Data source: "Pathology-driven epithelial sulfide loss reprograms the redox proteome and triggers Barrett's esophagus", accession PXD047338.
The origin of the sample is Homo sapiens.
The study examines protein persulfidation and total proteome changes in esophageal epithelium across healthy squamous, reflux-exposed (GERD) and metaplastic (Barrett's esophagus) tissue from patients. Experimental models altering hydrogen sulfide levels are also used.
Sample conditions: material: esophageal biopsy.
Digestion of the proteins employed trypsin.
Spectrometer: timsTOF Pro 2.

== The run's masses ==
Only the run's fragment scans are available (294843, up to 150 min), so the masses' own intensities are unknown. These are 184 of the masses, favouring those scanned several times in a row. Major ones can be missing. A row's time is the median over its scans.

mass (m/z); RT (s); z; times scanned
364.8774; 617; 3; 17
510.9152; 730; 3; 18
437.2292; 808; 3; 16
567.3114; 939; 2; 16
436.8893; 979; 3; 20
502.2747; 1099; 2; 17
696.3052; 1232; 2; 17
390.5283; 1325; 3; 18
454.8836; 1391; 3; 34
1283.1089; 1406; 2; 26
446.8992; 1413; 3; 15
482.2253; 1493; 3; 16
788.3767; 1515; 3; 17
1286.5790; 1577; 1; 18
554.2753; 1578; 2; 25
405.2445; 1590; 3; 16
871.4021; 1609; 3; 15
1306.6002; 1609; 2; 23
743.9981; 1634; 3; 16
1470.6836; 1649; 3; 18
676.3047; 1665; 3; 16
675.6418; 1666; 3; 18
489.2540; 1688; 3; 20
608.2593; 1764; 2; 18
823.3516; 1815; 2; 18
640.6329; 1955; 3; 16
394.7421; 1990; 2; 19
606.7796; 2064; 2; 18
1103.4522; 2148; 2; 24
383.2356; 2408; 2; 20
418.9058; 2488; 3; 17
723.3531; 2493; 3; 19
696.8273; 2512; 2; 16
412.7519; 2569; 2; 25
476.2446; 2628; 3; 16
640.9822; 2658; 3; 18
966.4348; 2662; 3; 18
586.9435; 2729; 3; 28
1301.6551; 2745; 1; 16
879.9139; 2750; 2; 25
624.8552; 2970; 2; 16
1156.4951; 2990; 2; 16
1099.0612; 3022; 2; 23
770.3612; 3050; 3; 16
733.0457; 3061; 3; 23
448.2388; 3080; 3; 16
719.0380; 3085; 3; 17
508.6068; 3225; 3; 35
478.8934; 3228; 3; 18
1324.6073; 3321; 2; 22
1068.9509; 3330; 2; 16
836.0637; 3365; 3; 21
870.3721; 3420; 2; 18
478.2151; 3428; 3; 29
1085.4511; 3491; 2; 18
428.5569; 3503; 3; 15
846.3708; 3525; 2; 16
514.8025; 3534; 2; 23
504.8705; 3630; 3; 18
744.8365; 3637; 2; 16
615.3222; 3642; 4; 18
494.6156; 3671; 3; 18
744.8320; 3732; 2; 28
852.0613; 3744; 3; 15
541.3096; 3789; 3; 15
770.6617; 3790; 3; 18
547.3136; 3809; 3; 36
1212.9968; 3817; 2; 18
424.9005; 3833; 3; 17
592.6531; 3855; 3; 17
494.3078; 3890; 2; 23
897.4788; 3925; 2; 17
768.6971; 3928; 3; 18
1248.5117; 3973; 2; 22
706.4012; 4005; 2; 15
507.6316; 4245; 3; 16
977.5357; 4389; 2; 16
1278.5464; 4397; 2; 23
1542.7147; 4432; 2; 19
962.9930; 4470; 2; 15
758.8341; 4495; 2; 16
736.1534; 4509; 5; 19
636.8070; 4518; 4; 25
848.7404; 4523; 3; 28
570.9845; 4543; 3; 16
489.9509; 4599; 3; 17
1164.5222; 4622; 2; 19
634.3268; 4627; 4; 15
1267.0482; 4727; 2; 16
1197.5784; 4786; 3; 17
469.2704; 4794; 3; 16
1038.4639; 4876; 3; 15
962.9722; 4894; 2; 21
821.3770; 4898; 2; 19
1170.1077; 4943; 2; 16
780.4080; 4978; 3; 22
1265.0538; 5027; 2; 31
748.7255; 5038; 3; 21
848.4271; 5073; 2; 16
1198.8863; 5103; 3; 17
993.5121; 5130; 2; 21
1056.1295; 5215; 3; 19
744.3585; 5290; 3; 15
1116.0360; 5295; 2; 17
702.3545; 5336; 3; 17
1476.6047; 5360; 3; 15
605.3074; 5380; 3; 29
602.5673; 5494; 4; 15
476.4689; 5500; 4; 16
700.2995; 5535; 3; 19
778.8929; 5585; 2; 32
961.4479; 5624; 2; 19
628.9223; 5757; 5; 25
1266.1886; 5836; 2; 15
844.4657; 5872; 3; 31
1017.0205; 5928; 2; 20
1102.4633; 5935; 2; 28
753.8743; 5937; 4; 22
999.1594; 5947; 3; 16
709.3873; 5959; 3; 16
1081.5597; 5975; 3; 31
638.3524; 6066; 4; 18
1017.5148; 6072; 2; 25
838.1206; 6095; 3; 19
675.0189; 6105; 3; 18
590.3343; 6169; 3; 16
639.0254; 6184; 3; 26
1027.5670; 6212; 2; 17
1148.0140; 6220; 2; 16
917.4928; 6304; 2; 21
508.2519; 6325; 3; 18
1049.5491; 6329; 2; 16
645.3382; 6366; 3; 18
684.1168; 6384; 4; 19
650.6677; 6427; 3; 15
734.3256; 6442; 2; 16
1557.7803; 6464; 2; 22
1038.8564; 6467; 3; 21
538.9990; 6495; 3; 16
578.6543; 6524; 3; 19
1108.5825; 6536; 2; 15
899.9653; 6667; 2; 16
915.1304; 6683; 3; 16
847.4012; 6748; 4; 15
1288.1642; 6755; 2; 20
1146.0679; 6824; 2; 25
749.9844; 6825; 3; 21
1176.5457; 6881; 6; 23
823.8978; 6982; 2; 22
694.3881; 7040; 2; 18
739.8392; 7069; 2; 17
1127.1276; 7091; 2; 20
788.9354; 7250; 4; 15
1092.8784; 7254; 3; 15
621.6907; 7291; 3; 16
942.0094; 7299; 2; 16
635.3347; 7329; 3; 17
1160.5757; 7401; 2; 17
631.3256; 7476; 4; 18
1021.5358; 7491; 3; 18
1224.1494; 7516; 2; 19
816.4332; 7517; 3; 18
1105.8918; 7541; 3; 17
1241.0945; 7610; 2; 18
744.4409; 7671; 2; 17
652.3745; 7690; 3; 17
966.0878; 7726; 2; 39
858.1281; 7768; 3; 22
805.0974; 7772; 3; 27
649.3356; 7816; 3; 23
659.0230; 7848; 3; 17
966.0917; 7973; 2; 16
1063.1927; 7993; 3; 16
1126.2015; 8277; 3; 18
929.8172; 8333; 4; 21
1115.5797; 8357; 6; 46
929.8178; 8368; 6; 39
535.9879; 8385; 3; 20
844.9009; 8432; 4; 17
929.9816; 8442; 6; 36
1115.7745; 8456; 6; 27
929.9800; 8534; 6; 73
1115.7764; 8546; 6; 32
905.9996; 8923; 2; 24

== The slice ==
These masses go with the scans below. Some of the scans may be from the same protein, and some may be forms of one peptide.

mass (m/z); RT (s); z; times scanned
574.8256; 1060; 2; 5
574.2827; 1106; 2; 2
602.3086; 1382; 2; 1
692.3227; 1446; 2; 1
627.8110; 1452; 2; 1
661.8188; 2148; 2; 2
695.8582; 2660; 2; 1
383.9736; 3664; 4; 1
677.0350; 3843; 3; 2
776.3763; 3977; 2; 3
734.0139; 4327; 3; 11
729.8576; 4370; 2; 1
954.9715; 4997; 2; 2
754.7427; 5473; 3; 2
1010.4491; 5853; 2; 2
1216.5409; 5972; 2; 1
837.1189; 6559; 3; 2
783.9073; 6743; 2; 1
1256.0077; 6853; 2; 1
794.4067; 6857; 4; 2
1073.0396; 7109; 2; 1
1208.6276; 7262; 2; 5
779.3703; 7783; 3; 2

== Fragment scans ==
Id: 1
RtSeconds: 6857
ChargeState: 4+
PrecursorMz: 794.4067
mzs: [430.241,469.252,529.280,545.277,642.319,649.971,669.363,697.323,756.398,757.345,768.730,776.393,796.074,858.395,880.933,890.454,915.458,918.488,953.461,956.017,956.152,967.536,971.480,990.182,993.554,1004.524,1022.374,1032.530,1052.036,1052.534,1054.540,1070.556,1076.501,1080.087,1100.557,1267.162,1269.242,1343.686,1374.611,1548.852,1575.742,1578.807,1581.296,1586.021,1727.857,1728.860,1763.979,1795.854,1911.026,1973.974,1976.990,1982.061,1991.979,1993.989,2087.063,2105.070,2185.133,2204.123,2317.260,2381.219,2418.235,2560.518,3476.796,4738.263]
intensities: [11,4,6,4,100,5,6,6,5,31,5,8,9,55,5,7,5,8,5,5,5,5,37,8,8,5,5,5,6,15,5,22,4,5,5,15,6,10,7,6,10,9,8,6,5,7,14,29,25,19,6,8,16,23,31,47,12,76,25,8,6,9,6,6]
Suggested sequence: NRPTSISWDGLDSGKLYTLVLTDPDAPSR
How sure: 0.90
Source protein: Phosphatidylethanolamine-binding protein 1 (PEBP1, P30086)
What each peak is:
m/z 430.241: y4+
m/z 469.252: b4+
m/z 545.277: y5+
m/z 642.319: y6+
m/z 669.363: b6+
m/z 756.398: b7+
m/z 757.345: y7+
m/z 858.395: y8+
m/z 953.461: y9-H2O+
m/z 971.480: y9+
m/z 1052.534: y10-H2O+
m/z 1070.556: y10+
m/z 1267.162: b23++
m/z 1727.857: b16+
m/z 1728.860: b16+ 13C
m/z 1973.974: b18-H2O+
m/z 1991.979: b18+
m/z 2087.063: b19-H2O+
m/z 2105.070: b19+
m/z 2204.123: b20+
m/z 2317.260: b21+
m/z 2418.235: b22+

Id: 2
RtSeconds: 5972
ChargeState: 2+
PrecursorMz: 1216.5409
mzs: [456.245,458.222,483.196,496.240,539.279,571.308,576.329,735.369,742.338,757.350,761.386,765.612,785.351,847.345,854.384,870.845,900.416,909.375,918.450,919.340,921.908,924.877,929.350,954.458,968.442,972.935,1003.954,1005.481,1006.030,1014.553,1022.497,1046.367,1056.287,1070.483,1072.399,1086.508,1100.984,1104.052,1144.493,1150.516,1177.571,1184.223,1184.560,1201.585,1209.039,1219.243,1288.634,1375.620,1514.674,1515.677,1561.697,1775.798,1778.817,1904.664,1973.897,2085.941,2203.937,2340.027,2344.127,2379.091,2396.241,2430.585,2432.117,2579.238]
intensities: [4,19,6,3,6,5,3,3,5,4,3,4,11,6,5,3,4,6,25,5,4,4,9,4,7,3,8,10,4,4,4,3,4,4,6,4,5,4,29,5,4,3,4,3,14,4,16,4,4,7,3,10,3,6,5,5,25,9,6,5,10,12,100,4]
Suggested sequence: GAPEALM(ox)ANSGEPWSPSYLGPTSP
How sure: 0.90
Source protein: Hydroxycarboxylic acid receptor 2 (HCAR2, Q8TDS4)
What each peak is:
m/z 458.222: y5+
m/z 539.279: b6+
m/z 571.308: y6+
m/z 757.350: b8+
m/z 854.384: b9-NH3+
m/z 918.450: y9+
m/z 1005.481: y10+
m/z 1144.493: b12+
m/z 1288.634: y12+
m/z 1514.674: b15+
m/z 1515.677: b15+ 13C
m/z 1561.697: y15+

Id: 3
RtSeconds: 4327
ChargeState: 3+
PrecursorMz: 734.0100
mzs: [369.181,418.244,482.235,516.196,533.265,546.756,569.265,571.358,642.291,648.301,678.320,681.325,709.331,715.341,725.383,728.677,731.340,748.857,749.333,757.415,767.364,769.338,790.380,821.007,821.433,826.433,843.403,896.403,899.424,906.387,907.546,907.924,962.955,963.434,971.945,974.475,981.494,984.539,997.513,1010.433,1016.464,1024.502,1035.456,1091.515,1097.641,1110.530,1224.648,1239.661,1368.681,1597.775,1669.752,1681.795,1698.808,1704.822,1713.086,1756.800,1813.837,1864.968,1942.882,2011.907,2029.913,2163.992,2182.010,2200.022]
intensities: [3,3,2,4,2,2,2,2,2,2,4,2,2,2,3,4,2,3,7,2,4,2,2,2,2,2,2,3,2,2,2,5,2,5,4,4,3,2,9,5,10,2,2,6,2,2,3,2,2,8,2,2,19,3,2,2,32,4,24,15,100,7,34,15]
Suggested sequence: GLSEDTTEETLKESFDGSVR
How sure: 0.99
Source protein: Nucleolin (NCL, P19338)
What each peak is:
m/z 418.244: y4+
m/z 533.265: y5+
m/z 648.301: y17+++
m/z 748.857: y13++
m/z 767.364: y7+
m/z 790.380: y14-H2O++
m/z 896.403: y8+
m/z 963.434: y17-NH3++
m/z 971.945: y17++
m/z 1024.502: y9+
m/z 1597.775: y14+
m/z 1681.795: y15-NH3+
m/z 1698.808: y15+
m/z 1813.837: y16+
m/z 1942.882: y17+
m/z 2011.907: y18-H2O+
m/z 2029.913: y18+
m/z 2200.022: precursor+

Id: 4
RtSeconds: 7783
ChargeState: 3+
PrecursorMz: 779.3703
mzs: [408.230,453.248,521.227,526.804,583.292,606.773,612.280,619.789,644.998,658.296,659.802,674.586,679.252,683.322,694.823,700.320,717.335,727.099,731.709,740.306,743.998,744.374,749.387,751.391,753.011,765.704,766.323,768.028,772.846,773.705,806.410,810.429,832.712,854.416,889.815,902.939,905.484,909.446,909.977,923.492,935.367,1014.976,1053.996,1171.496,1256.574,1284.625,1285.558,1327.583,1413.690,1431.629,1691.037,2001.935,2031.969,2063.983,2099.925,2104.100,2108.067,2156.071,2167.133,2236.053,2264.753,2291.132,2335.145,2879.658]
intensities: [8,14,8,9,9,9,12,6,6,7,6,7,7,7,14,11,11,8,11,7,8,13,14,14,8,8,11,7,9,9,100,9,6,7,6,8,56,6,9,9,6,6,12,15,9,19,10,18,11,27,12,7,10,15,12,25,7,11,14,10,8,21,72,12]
Suggested sequence: VEGTEPTTAFNLFVGNLNFNK, carrying an aluminium ion in place of three protons (+23.958 Da) at an undetermined site
How sure: 0.40
Source protein: Nucleolin (NCL, P19338), if the peptide is right
What each peak is:
m/z 408.230: y3+
m/z 453.248: y8++
m/z 749.387: y6+
m/z 773.705: precursor-NH3+++
m/z 806.410: y7+
m/z 905.484: y8+
m/z 1171.496: b11+
m/z 1431.629: b13+

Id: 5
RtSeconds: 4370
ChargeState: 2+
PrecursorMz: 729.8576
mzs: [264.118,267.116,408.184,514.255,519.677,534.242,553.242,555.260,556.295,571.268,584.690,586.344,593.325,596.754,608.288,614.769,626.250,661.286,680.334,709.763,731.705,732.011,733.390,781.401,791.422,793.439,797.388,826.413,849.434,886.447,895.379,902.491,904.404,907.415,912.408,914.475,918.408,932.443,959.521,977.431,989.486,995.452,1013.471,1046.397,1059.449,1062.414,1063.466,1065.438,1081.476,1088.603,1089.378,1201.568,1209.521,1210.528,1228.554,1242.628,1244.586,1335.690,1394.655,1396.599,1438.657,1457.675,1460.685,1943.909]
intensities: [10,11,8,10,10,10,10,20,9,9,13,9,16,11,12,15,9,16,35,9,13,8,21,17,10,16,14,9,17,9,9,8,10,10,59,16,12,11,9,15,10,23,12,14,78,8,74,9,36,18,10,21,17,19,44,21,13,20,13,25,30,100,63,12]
Suggested sequence: SEGEFKQTSSFLV
How sure: 0.90
Source protein: Junctional adhesion molecule A (F11R, Q9Y624)
What each peak is:
m/z 614.769: b11++
m/z 661.286: b6-NH3+
m/z 781.401: y7+
m/z 907.415: b8+
m/z 977.431: b9-NH3+
m/z 1063.466: b10-H2O+
m/z 1081.476: b10+
m/z 1210.528: b11-H2O+
m/z 1228.554: b11+
m/z 1242.628: y11+

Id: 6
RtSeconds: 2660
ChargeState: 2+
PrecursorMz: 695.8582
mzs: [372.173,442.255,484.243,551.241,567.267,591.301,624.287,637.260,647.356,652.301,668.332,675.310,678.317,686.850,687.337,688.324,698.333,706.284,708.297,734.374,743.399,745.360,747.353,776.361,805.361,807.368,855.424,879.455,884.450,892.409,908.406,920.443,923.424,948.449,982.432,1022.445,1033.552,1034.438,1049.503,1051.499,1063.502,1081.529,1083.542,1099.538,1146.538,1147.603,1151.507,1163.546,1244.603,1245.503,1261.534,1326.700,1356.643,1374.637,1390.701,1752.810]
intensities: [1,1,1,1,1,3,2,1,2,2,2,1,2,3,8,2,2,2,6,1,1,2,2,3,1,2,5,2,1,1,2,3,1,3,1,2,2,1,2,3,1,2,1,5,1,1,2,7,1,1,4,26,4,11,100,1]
Suggested sequence: KVNTGFLM(ox)SSYK
How sure: 0.90
Source protein: Arpin (ARPIN, Q7Z6K5)
What each peak is:
m/z 484.243: y4+
m/z 647.356: b6+
m/z 686.850: precursor-H2O++
m/z 884.450: y8-CH4SO+
m/z 948.449: y8+
m/z 1049.503: y9+
m/z 1163.546: y10+
m/z 1244.603: b11+

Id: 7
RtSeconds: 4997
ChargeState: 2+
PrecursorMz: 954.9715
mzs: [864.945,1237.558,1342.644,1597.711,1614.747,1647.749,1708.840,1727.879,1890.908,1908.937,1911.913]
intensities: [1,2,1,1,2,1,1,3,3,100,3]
Suggested sequence: NRPTSISWDGLDSGKLY
How sure: 0.55
Source protein: Phosphatidylethanolamine-binding protein 1 (PEBP1, P30086), if the peptide is right
What each peak is:
m/z 1342.644: b12+
m/z 1727.879: b16+
m/z 1908.937: precursor+

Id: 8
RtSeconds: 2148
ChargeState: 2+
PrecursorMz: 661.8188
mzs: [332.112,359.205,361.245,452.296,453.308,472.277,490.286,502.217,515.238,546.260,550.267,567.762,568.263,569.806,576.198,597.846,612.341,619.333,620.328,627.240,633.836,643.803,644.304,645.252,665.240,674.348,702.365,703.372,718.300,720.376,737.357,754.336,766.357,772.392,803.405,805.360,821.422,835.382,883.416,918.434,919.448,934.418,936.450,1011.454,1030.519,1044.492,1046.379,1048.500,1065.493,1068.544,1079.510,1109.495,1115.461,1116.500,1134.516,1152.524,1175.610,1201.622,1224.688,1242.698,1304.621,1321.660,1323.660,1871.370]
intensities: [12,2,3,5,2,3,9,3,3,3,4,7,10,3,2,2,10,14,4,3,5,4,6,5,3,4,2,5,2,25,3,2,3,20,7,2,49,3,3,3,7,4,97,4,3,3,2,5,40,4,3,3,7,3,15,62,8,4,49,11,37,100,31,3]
Relative to scan 3, this peptide measures about 877.39 Da lighter. Shifted by that mass: that scan's y14+ to 720.376 (y6+ here), y15+ to 821.422 (y7+ here), y16+ to 936.450 (y8+ here), y17+ to 1065.493 (y9+ here), y18+ to 1152.524 (y10+ here).
Suggested sequence: GLSEDTTEETLK
How sure: 0.99
Source protein: Nucleolin (NCL, P19338)
What each peak is:
m/z 361.245: y3+
m/z 472.277: y4-H2O+
m/z 490.286: y4+
m/z 502.217: b5+
m/z 567.762: y10-H2O++
m/z 619.333: y5+
m/z 702.365: y6-H2O+
m/z 720.376: y6+
m/z 803.405: y7-H2O+
m/z 821.422: y7+
m/z 918.434: y8-H2O+
m/z 936.450: y8+
m/z 1065.493: y9+
m/z 1134.516: y10-H2O+
m/z 1152.524: y10+

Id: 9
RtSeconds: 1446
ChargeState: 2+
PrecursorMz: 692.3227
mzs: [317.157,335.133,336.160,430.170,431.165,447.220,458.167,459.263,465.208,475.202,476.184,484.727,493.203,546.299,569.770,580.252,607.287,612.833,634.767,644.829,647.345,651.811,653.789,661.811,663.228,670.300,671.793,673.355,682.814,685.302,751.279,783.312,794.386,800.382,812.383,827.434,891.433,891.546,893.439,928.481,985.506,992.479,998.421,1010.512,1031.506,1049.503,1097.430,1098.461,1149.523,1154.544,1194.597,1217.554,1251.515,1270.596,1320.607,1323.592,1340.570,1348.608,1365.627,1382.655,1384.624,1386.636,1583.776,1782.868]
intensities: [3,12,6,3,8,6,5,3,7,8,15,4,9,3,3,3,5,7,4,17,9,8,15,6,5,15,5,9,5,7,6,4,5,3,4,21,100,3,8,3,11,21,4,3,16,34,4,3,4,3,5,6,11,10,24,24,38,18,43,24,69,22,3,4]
Suggested sequence: NGYGTPM(ox)TSNAVR
How sure: 0.99
Source protein: Junctional adhesion molecule A (F11R, Q9Y624)
What each peak is:
m/z 335.133: b3+
m/z 459.263: y4+
m/z 465.208: a5+
m/z 493.203: b5+
m/z 546.299: y5+
m/z 647.345: y6+
m/z 794.386: y7+
m/z 827.434: y8-CH4SO+
m/z 891.433: y8+
m/z 928.481: y9-CH4SO+
m/z 985.506: y10-CH4SO+
m/z 992.479: y9+
m/z 1049.503: y10+

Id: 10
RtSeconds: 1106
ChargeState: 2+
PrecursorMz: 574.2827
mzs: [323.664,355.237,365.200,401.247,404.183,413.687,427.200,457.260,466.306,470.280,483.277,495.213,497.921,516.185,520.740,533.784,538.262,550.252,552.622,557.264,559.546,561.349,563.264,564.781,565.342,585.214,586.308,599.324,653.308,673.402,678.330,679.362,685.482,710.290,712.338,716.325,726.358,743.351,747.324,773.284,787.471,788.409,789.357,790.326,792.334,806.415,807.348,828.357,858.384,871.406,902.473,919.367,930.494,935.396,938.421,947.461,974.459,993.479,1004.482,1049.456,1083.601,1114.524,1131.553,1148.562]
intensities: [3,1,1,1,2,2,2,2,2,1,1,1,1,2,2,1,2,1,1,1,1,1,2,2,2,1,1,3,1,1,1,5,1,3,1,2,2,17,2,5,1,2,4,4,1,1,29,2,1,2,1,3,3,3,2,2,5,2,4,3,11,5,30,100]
Suggested sequence: VIQPM(ox)GM(ox)SPR
How sure: 0.99
Source protein: Chaperone Ric-8A (RIC8A, Q9NPQ8)
What each peak is:
m/z 404.183: y7++
m/z 563.264: y5+
m/z 710.290: y6+
m/z 743.351: y7-CH4SO+
m/z 789.357: b7+
m/z 790.326: y7-NH3+
m/z 807.348: y7+
m/z 858.384: b8-H2O+
m/z 871.406: y8-CH4SO+
m/z 935.396: y8+

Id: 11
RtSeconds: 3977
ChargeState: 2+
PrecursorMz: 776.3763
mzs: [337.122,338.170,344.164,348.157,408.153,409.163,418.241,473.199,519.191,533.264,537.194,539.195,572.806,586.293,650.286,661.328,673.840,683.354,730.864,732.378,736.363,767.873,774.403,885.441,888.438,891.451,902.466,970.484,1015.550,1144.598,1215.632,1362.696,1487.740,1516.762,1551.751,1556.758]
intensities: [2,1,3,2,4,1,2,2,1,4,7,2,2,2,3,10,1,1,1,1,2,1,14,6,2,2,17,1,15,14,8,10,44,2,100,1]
Suggested sequence: (ac)-M(ox)FAEIQIQDKDR
How sure: 0.99
Source protein: All-trans-retinol dehydrogenase [NAD(+)] ADH7 (ADH7, P40394)
What each peak is:
m/z 337.122: b2+
m/z 348.157: internal FAE
m/z 408.153: b3+
m/z 418.241: y3+
m/z 473.199: b4-CH4SO+
m/z 519.191: b4-H2O+
m/z 533.264: y4+
m/z 537.194: b4+
m/z 572.806: y9++
m/z 650.286: b5+
m/z 661.328: y5+
m/z 767.873: precursor-NH3++
m/z 774.403: y6+
m/z 885.441: y7-NH3+
m/z 902.466: y7+
m/z 1015.550: y8+
m/z 1144.598: y9+
m/z 1215.632: y10+
m/z 1362.696: y11+
m/z 1551.751: precursor+

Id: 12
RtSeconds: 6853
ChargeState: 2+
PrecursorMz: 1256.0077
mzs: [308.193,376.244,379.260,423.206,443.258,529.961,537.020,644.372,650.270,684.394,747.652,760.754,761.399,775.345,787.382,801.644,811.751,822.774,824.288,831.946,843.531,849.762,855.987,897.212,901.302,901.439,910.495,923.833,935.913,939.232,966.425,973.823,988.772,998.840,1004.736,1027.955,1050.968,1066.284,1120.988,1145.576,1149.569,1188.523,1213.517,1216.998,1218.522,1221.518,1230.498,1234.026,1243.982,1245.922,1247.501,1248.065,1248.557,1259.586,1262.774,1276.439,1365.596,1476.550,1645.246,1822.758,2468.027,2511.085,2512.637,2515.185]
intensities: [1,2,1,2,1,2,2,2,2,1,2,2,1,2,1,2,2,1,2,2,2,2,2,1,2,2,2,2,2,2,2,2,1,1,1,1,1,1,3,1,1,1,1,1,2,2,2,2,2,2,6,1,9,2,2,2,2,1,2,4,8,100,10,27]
Suggested sequence: unidentified

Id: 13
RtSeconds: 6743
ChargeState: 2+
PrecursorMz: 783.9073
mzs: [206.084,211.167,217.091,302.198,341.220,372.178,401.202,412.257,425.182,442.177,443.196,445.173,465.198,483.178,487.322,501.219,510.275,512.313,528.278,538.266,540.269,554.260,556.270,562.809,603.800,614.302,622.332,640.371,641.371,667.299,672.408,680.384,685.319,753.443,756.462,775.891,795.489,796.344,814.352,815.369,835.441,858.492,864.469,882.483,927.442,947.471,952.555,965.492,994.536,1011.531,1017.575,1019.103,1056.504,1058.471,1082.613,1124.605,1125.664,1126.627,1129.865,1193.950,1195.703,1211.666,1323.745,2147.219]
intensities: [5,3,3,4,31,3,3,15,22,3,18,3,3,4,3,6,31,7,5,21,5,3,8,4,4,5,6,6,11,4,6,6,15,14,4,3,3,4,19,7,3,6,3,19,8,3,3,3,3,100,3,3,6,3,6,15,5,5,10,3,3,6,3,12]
Suggested sequence: (pyro)-QPFSIEEIEVAPPK
How sure: 0.99
Source protein: All-trans-retinol dehydrogenase [NAD(+)] ADH7 (ADH7, P40394)
What each peak is:
m/z 341.220: y3+
m/z 372.178: internal IEE
m/z 412.257: y4+
m/z 425.182: b4-H2O+
m/z 443.196: b4+
m/z 501.219: internal EEIE
m/z 528.278: a5+
m/z 538.266: b5-H2O+
m/z 556.270: b5+
m/z 562.809: y10++
m/z 640.371: y6+
m/z 667.299: b6-H2O+
m/z 685.319: b6+
m/z 753.443: y7+
m/z 796.344: b7-H2O+
m/z 814.352: b7+
m/z 864.469: y8-H2O+
m/z 882.483: y8+
m/z 927.442: b8+
m/z 1011.531: y9+
m/z 1056.504: b9+
m/z 1124.605: y10+
m/z 1211.666: y11+

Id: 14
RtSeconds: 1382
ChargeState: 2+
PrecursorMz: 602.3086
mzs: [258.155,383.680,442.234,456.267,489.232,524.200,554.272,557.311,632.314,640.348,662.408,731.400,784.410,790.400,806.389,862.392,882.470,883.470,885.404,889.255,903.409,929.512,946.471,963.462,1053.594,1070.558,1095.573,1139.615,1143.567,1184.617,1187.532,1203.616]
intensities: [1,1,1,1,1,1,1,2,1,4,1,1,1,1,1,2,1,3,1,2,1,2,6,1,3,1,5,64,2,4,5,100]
Suggested sequence: TRPEVGEM(ox)LR
How sure: 0.60
Source protein: Chaperone Ric-8A (RIC8A, Q9NPQ8), if the peptide is right
What each peak is:
m/z 258.155: b2+
m/z 640.348: b6+
m/z 882.470: y8-CH4SO+
m/z 946.471: y8+
m/z 1203.616: precursor+

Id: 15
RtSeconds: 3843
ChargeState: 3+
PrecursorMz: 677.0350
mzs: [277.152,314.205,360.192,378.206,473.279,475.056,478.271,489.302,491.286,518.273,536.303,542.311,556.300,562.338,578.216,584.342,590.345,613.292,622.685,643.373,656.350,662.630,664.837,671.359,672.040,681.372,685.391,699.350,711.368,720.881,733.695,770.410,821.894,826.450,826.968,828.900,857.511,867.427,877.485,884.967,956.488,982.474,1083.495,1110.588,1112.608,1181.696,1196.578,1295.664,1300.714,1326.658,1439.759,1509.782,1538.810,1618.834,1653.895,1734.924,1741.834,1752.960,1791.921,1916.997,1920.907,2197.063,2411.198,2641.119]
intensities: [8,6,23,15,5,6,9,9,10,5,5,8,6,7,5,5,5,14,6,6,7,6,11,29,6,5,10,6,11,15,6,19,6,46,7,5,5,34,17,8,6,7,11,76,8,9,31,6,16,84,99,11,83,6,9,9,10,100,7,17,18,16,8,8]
Suggested sequence: LYTLVLTDPDAPSRKDPK
How sure: 0.90
Source protein: Phosphatidylethanolamine-binding protein 1 (PEBP1, P30086)
What each peak is:
m/z 277.152: b2+
m/z 314.205: internal TLV
m/z 360.192: b3-H2O+
m/z 378.206: b3+
m/z 473.279: b4-H2O+
m/z 491.286: b4+
m/z 590.345: b5+
m/z 671.359: precursor-NH3+++
m/z 711.368: y13-H2O++
m/z 826.450: y15++
m/z 826.968: b15-H2O++
m/z 884.967: b16-NH3++
m/z 1110.588: y10+
m/z 1326.658: y12+
m/z 1439.759: y13+
m/z 1538.810: y14+
m/z 1653.895: b15-NH3+
m/z 1734.924: y16-H2O+
m/z 1752.960: y16+

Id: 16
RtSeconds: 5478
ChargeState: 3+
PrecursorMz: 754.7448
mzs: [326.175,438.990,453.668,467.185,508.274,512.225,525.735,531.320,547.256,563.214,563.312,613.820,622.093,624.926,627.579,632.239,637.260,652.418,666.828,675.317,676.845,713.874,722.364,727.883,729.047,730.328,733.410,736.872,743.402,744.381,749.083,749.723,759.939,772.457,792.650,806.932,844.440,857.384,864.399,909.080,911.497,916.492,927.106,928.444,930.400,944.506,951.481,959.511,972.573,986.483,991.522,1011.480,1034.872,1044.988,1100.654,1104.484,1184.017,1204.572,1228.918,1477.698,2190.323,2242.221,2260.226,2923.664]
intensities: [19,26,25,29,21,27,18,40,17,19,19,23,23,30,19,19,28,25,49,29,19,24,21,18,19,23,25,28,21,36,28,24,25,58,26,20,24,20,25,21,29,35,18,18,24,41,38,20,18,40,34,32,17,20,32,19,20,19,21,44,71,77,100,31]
Suggested sequence: VVKPLDYEAM(ox)QSLQLSIGVR
How sure: 0.90
Source protein: Desmoglein-1 (DSG1, Q02413), a common contaminant
What each peak is:
m/z 508.274: b9++
m/z 531.320: y5+
m/z 733.410: precursor-CH4SO+++
m/z 736.872: b13-H2O++
m/z 772.457: y7+
m/z 944.506: b8+
m/z 972.573: y9+
m/z 986.483: b18-NH3++
m/z 1100.654: y10+

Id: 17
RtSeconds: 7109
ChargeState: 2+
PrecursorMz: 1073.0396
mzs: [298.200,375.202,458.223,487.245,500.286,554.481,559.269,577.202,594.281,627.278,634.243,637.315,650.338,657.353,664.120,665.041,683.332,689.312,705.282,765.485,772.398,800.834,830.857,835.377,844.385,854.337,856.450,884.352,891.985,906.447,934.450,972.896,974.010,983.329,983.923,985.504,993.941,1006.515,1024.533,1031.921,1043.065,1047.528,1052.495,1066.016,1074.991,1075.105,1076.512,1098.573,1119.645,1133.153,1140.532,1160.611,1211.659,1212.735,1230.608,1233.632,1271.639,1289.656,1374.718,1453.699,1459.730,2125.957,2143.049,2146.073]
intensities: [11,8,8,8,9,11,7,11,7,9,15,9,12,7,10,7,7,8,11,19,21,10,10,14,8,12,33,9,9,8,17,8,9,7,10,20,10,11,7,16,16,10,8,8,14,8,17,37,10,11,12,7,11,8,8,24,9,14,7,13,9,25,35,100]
Suggested sequence: VEGAETLAYLIEPDVELQR
How sure: 0.90
Source protein: Armadillo repeat-containing protein 8 (ARMC8, Q8IUR7)
What each peak is:
m/z 856.450: y7+
m/z 906.447: a9+
m/z 934.450: b9+
m/z 985.504: y8+
m/z 1047.528: b10+
m/z 1098.573: y9+
m/z 1160.611: b11+
m/z 1211.659: y10+
m/z 1271.639: b12-H2O+
m/z 1289.656: b12+
m/z 1374.718: y11+

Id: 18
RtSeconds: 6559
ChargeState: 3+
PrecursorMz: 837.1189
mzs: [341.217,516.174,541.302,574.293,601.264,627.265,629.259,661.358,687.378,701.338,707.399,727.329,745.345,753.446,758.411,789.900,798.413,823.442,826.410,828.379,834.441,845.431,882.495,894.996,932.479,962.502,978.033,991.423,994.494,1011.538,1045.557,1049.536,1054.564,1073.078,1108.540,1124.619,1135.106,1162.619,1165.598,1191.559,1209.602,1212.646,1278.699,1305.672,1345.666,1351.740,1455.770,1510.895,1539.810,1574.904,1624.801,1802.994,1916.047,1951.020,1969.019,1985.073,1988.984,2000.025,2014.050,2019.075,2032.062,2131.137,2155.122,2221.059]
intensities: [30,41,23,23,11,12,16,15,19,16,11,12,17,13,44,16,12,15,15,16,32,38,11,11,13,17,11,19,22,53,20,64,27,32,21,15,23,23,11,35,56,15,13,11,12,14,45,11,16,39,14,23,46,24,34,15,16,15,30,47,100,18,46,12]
Against scan 13, this peptide measures about 942.53 Da heavier. Recurring here: scan 13's y3+, y7+, y8+, y9+ and y10+.
Suggested sequence: AAVLWEQKQPFSIEEIEVAPPK
How sure: 0.90
Source protein: All-trans-retinol dehydrogenase [NAD(+)] ADH7 (ADH7, P40394)
What each peak is:
m/z 341.217: y3+
m/z 753.446: y7+
m/z 798.413: b7+
m/z 882.495: y8+
m/z 994.494: y9-NH3+
m/z 1011.538: y9+
m/z 1049.536: b18++
m/z 1054.564: b9+
m/z 1124.619: y10+
m/z 1455.770: y13+
m/z 1951.020: y17-H2O+
m/z 1969.019: y17+
m/z 2155.122: y18+

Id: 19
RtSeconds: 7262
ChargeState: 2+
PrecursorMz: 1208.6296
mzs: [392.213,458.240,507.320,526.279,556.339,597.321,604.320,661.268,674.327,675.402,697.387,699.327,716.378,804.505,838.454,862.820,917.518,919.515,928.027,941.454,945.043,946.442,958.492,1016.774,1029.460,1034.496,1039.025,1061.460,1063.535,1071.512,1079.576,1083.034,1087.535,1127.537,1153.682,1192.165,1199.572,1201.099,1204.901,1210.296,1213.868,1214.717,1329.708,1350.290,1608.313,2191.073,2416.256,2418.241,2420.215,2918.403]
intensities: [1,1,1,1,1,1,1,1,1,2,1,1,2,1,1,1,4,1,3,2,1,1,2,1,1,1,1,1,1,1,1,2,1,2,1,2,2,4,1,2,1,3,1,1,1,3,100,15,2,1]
Suggested sequence: ILLM(ox)DLNEEDPTVLELGITGSK
How sure: 0.90
Source protein: Serum paraoxonase/arylesterase 1 (PON1, P27169)
What each peak is:
m/z 392.213: y4+
m/z 675.402: y7+
m/z 697.387: b6-H2O+
m/z 917.518: y9+
m/z 941.454: b8-NH3+
m/z 958.492: b8+
m/z 1087.535: b9+
m/z 1214.717: y12+
m/z 1329.708: y13+
m/z 2416.256: precursor+

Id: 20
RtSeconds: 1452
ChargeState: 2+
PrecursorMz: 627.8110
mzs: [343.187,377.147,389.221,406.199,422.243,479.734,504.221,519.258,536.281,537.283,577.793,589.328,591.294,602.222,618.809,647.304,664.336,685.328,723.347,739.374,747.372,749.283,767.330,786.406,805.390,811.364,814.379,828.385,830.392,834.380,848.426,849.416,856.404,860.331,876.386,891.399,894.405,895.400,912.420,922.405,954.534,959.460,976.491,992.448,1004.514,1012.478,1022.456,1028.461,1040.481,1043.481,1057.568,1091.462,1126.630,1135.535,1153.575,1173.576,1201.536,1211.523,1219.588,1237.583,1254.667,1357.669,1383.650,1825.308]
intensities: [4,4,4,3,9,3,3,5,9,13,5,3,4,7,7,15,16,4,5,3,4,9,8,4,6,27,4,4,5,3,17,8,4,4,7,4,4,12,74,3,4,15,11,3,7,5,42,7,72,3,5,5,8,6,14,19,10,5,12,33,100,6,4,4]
Suggested sequence: TLQTM(ox)QNFQK
How sure: 0.99
Source protein: Charged multivesicular body protein 2b (CHMP2B, Q9UQN3)
What each peak is:
m/z 377.147: internal QTM(ox)
m/z 406.199: y6++
m/z 422.243: y3+
m/z 519.258: y4-NH3+
m/z 536.281: y4+
m/z 618.809: precursor-H2O++
m/z 647.304: y5-NH3+
m/z 664.336: y5+
m/z 747.372: y6-CH4SO+
m/z 811.364: y6+
m/z 848.426: y7-CH4SO+
m/z 894.405: y7-H2O+
m/z 895.400: y7-NH3+
m/z 912.420: y7+
m/z 1022.456: y8-H2O+
m/z 1040.481: y8+
m/z 1091.462: b9-NH3+
m/z 1135.535: y9-H2O+
m/z 1153.575: y9+

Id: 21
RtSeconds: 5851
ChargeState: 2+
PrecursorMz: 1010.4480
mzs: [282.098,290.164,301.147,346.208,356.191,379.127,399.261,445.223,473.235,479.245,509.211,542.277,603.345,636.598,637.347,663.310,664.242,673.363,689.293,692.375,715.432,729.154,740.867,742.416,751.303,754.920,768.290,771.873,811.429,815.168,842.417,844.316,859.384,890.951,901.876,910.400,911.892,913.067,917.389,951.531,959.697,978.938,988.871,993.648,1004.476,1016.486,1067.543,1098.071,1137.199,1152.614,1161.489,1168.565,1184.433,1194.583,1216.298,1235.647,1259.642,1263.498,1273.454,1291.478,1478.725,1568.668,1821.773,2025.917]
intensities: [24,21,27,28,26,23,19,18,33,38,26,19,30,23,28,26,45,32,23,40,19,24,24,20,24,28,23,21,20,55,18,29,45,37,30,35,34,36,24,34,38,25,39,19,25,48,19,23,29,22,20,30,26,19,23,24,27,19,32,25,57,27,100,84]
Suggested sequence: SIFDDDM(ox)DDIFSSGIQAK
How sure: 0.60
Source protein: WASH complex subunit 2A (WASHC2A, Q641Q2), if the peptide is right
What each peak is:
m/z 346.208: y3+
m/z 603.345: y6+
m/z 673.363: y7-NH3+
m/z 901.876: y16-NH3++
m/z 910.400: y16++

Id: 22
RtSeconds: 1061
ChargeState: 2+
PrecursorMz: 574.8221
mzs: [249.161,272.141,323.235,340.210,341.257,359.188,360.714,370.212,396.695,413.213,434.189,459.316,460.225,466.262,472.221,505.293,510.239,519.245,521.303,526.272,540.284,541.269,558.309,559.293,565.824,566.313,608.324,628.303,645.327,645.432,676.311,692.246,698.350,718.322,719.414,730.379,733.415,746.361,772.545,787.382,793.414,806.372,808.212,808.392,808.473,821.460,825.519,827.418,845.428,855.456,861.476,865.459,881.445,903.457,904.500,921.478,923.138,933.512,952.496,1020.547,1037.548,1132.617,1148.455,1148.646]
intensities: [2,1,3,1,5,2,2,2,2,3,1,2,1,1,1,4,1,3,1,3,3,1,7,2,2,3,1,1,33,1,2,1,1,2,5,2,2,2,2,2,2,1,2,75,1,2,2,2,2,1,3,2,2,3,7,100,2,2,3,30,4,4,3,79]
Suggested sequence: KVIYSQPSAR
How sure: 0.99
Source protein: Junctional adhesion molecule A (F11R, Q9Y624)
What each peak is:
m/z 341.257: b3+
m/z 413.213: y4-NH3+
m/z 540.284: y5-H2O+
m/z 541.269: y5-NH3+
m/z 558.309: y5+
m/z 565.824: precursor-H2O++
m/z 566.313: precursor-NH3++
m/z 628.303: y6-NH3+
m/z 645.327: y6+
m/z 719.414: b6+
m/z 808.392: y7+
m/z 903.457: y8-H2O+
m/z 921.478: y8+
m/z 1020.547: y9+
m/z 1148.646: precursor+

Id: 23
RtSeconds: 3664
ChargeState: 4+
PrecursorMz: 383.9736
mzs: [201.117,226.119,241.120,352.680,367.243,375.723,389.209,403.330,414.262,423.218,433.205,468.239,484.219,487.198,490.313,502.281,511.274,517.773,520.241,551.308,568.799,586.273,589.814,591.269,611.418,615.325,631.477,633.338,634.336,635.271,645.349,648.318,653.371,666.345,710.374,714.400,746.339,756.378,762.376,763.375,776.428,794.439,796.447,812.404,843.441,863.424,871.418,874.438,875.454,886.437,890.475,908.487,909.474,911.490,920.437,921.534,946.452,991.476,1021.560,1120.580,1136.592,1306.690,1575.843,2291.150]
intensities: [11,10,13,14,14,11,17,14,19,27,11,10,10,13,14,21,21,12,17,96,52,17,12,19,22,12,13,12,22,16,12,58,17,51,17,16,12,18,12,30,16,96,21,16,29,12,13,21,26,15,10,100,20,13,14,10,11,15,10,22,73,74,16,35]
Suggested sequence: IIGIDLNKDKFEK
How sure: 0.99
Source protein: All-trans-retinol dehydrogenase [NAD(+)] ADH7 (ADH7, P40394)
What each peak is:
m/z 389.209: y6-NH3++
m/z 423.218: y3+
m/z 502.281: y8-H2O++
m/z 520.241: internal DKFE
m/z 551.308: y4+
m/z 568.799: y9++
m/z 645.349: y11-NH3++
m/z 666.345: y5+
m/z 776.428: y6-H2O+
m/z 794.439: y6+
m/z 890.475: y7-H2O+
m/z 908.487: y7+
m/z 1021.560: y8+
m/z 1136.592: y9+
m/z 1306.690: y11+

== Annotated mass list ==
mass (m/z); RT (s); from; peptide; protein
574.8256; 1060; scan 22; KVIYSQPSAR; F11R
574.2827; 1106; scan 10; VIQPM(ox)GM(ox)SPR; RIC8A
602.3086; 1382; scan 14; TRPEVGEM(ox)LR (uncertain); RIC8A, if the peptide is right
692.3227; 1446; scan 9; NGYGTPM(ox)TSNAVR; F11R
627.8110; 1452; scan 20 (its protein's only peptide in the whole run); TLQTM(ox)QNFQK; CHMP2B (rests on one peptide)
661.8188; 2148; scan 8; GLSEDTTEETLK; NCL
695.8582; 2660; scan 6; KVNTGFLM(ox)SSYK; ARPIN
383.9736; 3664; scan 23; IIGIDLNKDKFEK; ADH7
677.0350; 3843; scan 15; LYTLVLTDPDAPSRKDPK; PEBP1
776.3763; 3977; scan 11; (ac)-M(ox)FAEIQIQDKDR; ADH7
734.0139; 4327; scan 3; GLSEDTTEETLKESFDGSVR; NCL
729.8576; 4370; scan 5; SEGEFKQTSSFLV; F11R
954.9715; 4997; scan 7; NRPTSISWDGLDSGKLY (uncertain); PEBP1, if the peptide is right
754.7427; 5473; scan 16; VVKPLDYEAM(ox)QSLQLSIGVR; DSG1, a contaminant
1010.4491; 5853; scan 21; SIFDDDM(ox)DDIFSSGIQAK (uncertain); WASHC2A, if the peptide is right
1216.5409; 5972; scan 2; GAPEALM(ox)ANSGEPWSPSYLGPTSP; HCAR2
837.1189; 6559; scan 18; AAVLWEQKQPFSIEEIEVAPPK; ADH7
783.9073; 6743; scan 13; (pyro)-QPFSIEEIEVAPPK; ADH7
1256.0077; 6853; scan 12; not assigned; -
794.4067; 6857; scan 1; NRPTSISWDGLDSGKLYTLVLTDPDAPSR; PEBP1
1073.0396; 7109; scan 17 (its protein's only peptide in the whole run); VEGAETLAYLIEPDVELQR; ARMC8 (rests on one peptide)
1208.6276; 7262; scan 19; ILLM(ox)DLNEEDPTVLELGITGSK; PON1
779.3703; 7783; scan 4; VEGTEPTTAFNLFVGNLNFNK plus an aluminium ion in place of three protons (+23.958 Da), site not determined (only a guess); NCL, if the peptide is right

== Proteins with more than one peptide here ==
- Scans 1 and 15: 2 peptides of Phosphatidylethanolamine-binding protein 1 (PEBP1, P30086). These scans cover residues 48-80 of its 187 residues. Scan 7 may belong here too.
- Scans 3 and 8: 2 peptides of Nucleolin (NCL, P19338). These scans cover residues 578-597 of its 710 residues. Scan 4 may belong here too.
- Scans 5, 9 and 22: 3 peptides of Junctional adhesion molecule A (F11R, Q9Y624). These scans cover residues 216-228 and 277-299 of its 299 residues.
- Scans 11, 13, 18 and 23: 4 peptides of All-trans-retinol dehydrogenase [NAD(+)] ADH7 (ADH7, P40394). These scans cover residues 1-12, 24-45 and 231-243 of its 386 residues.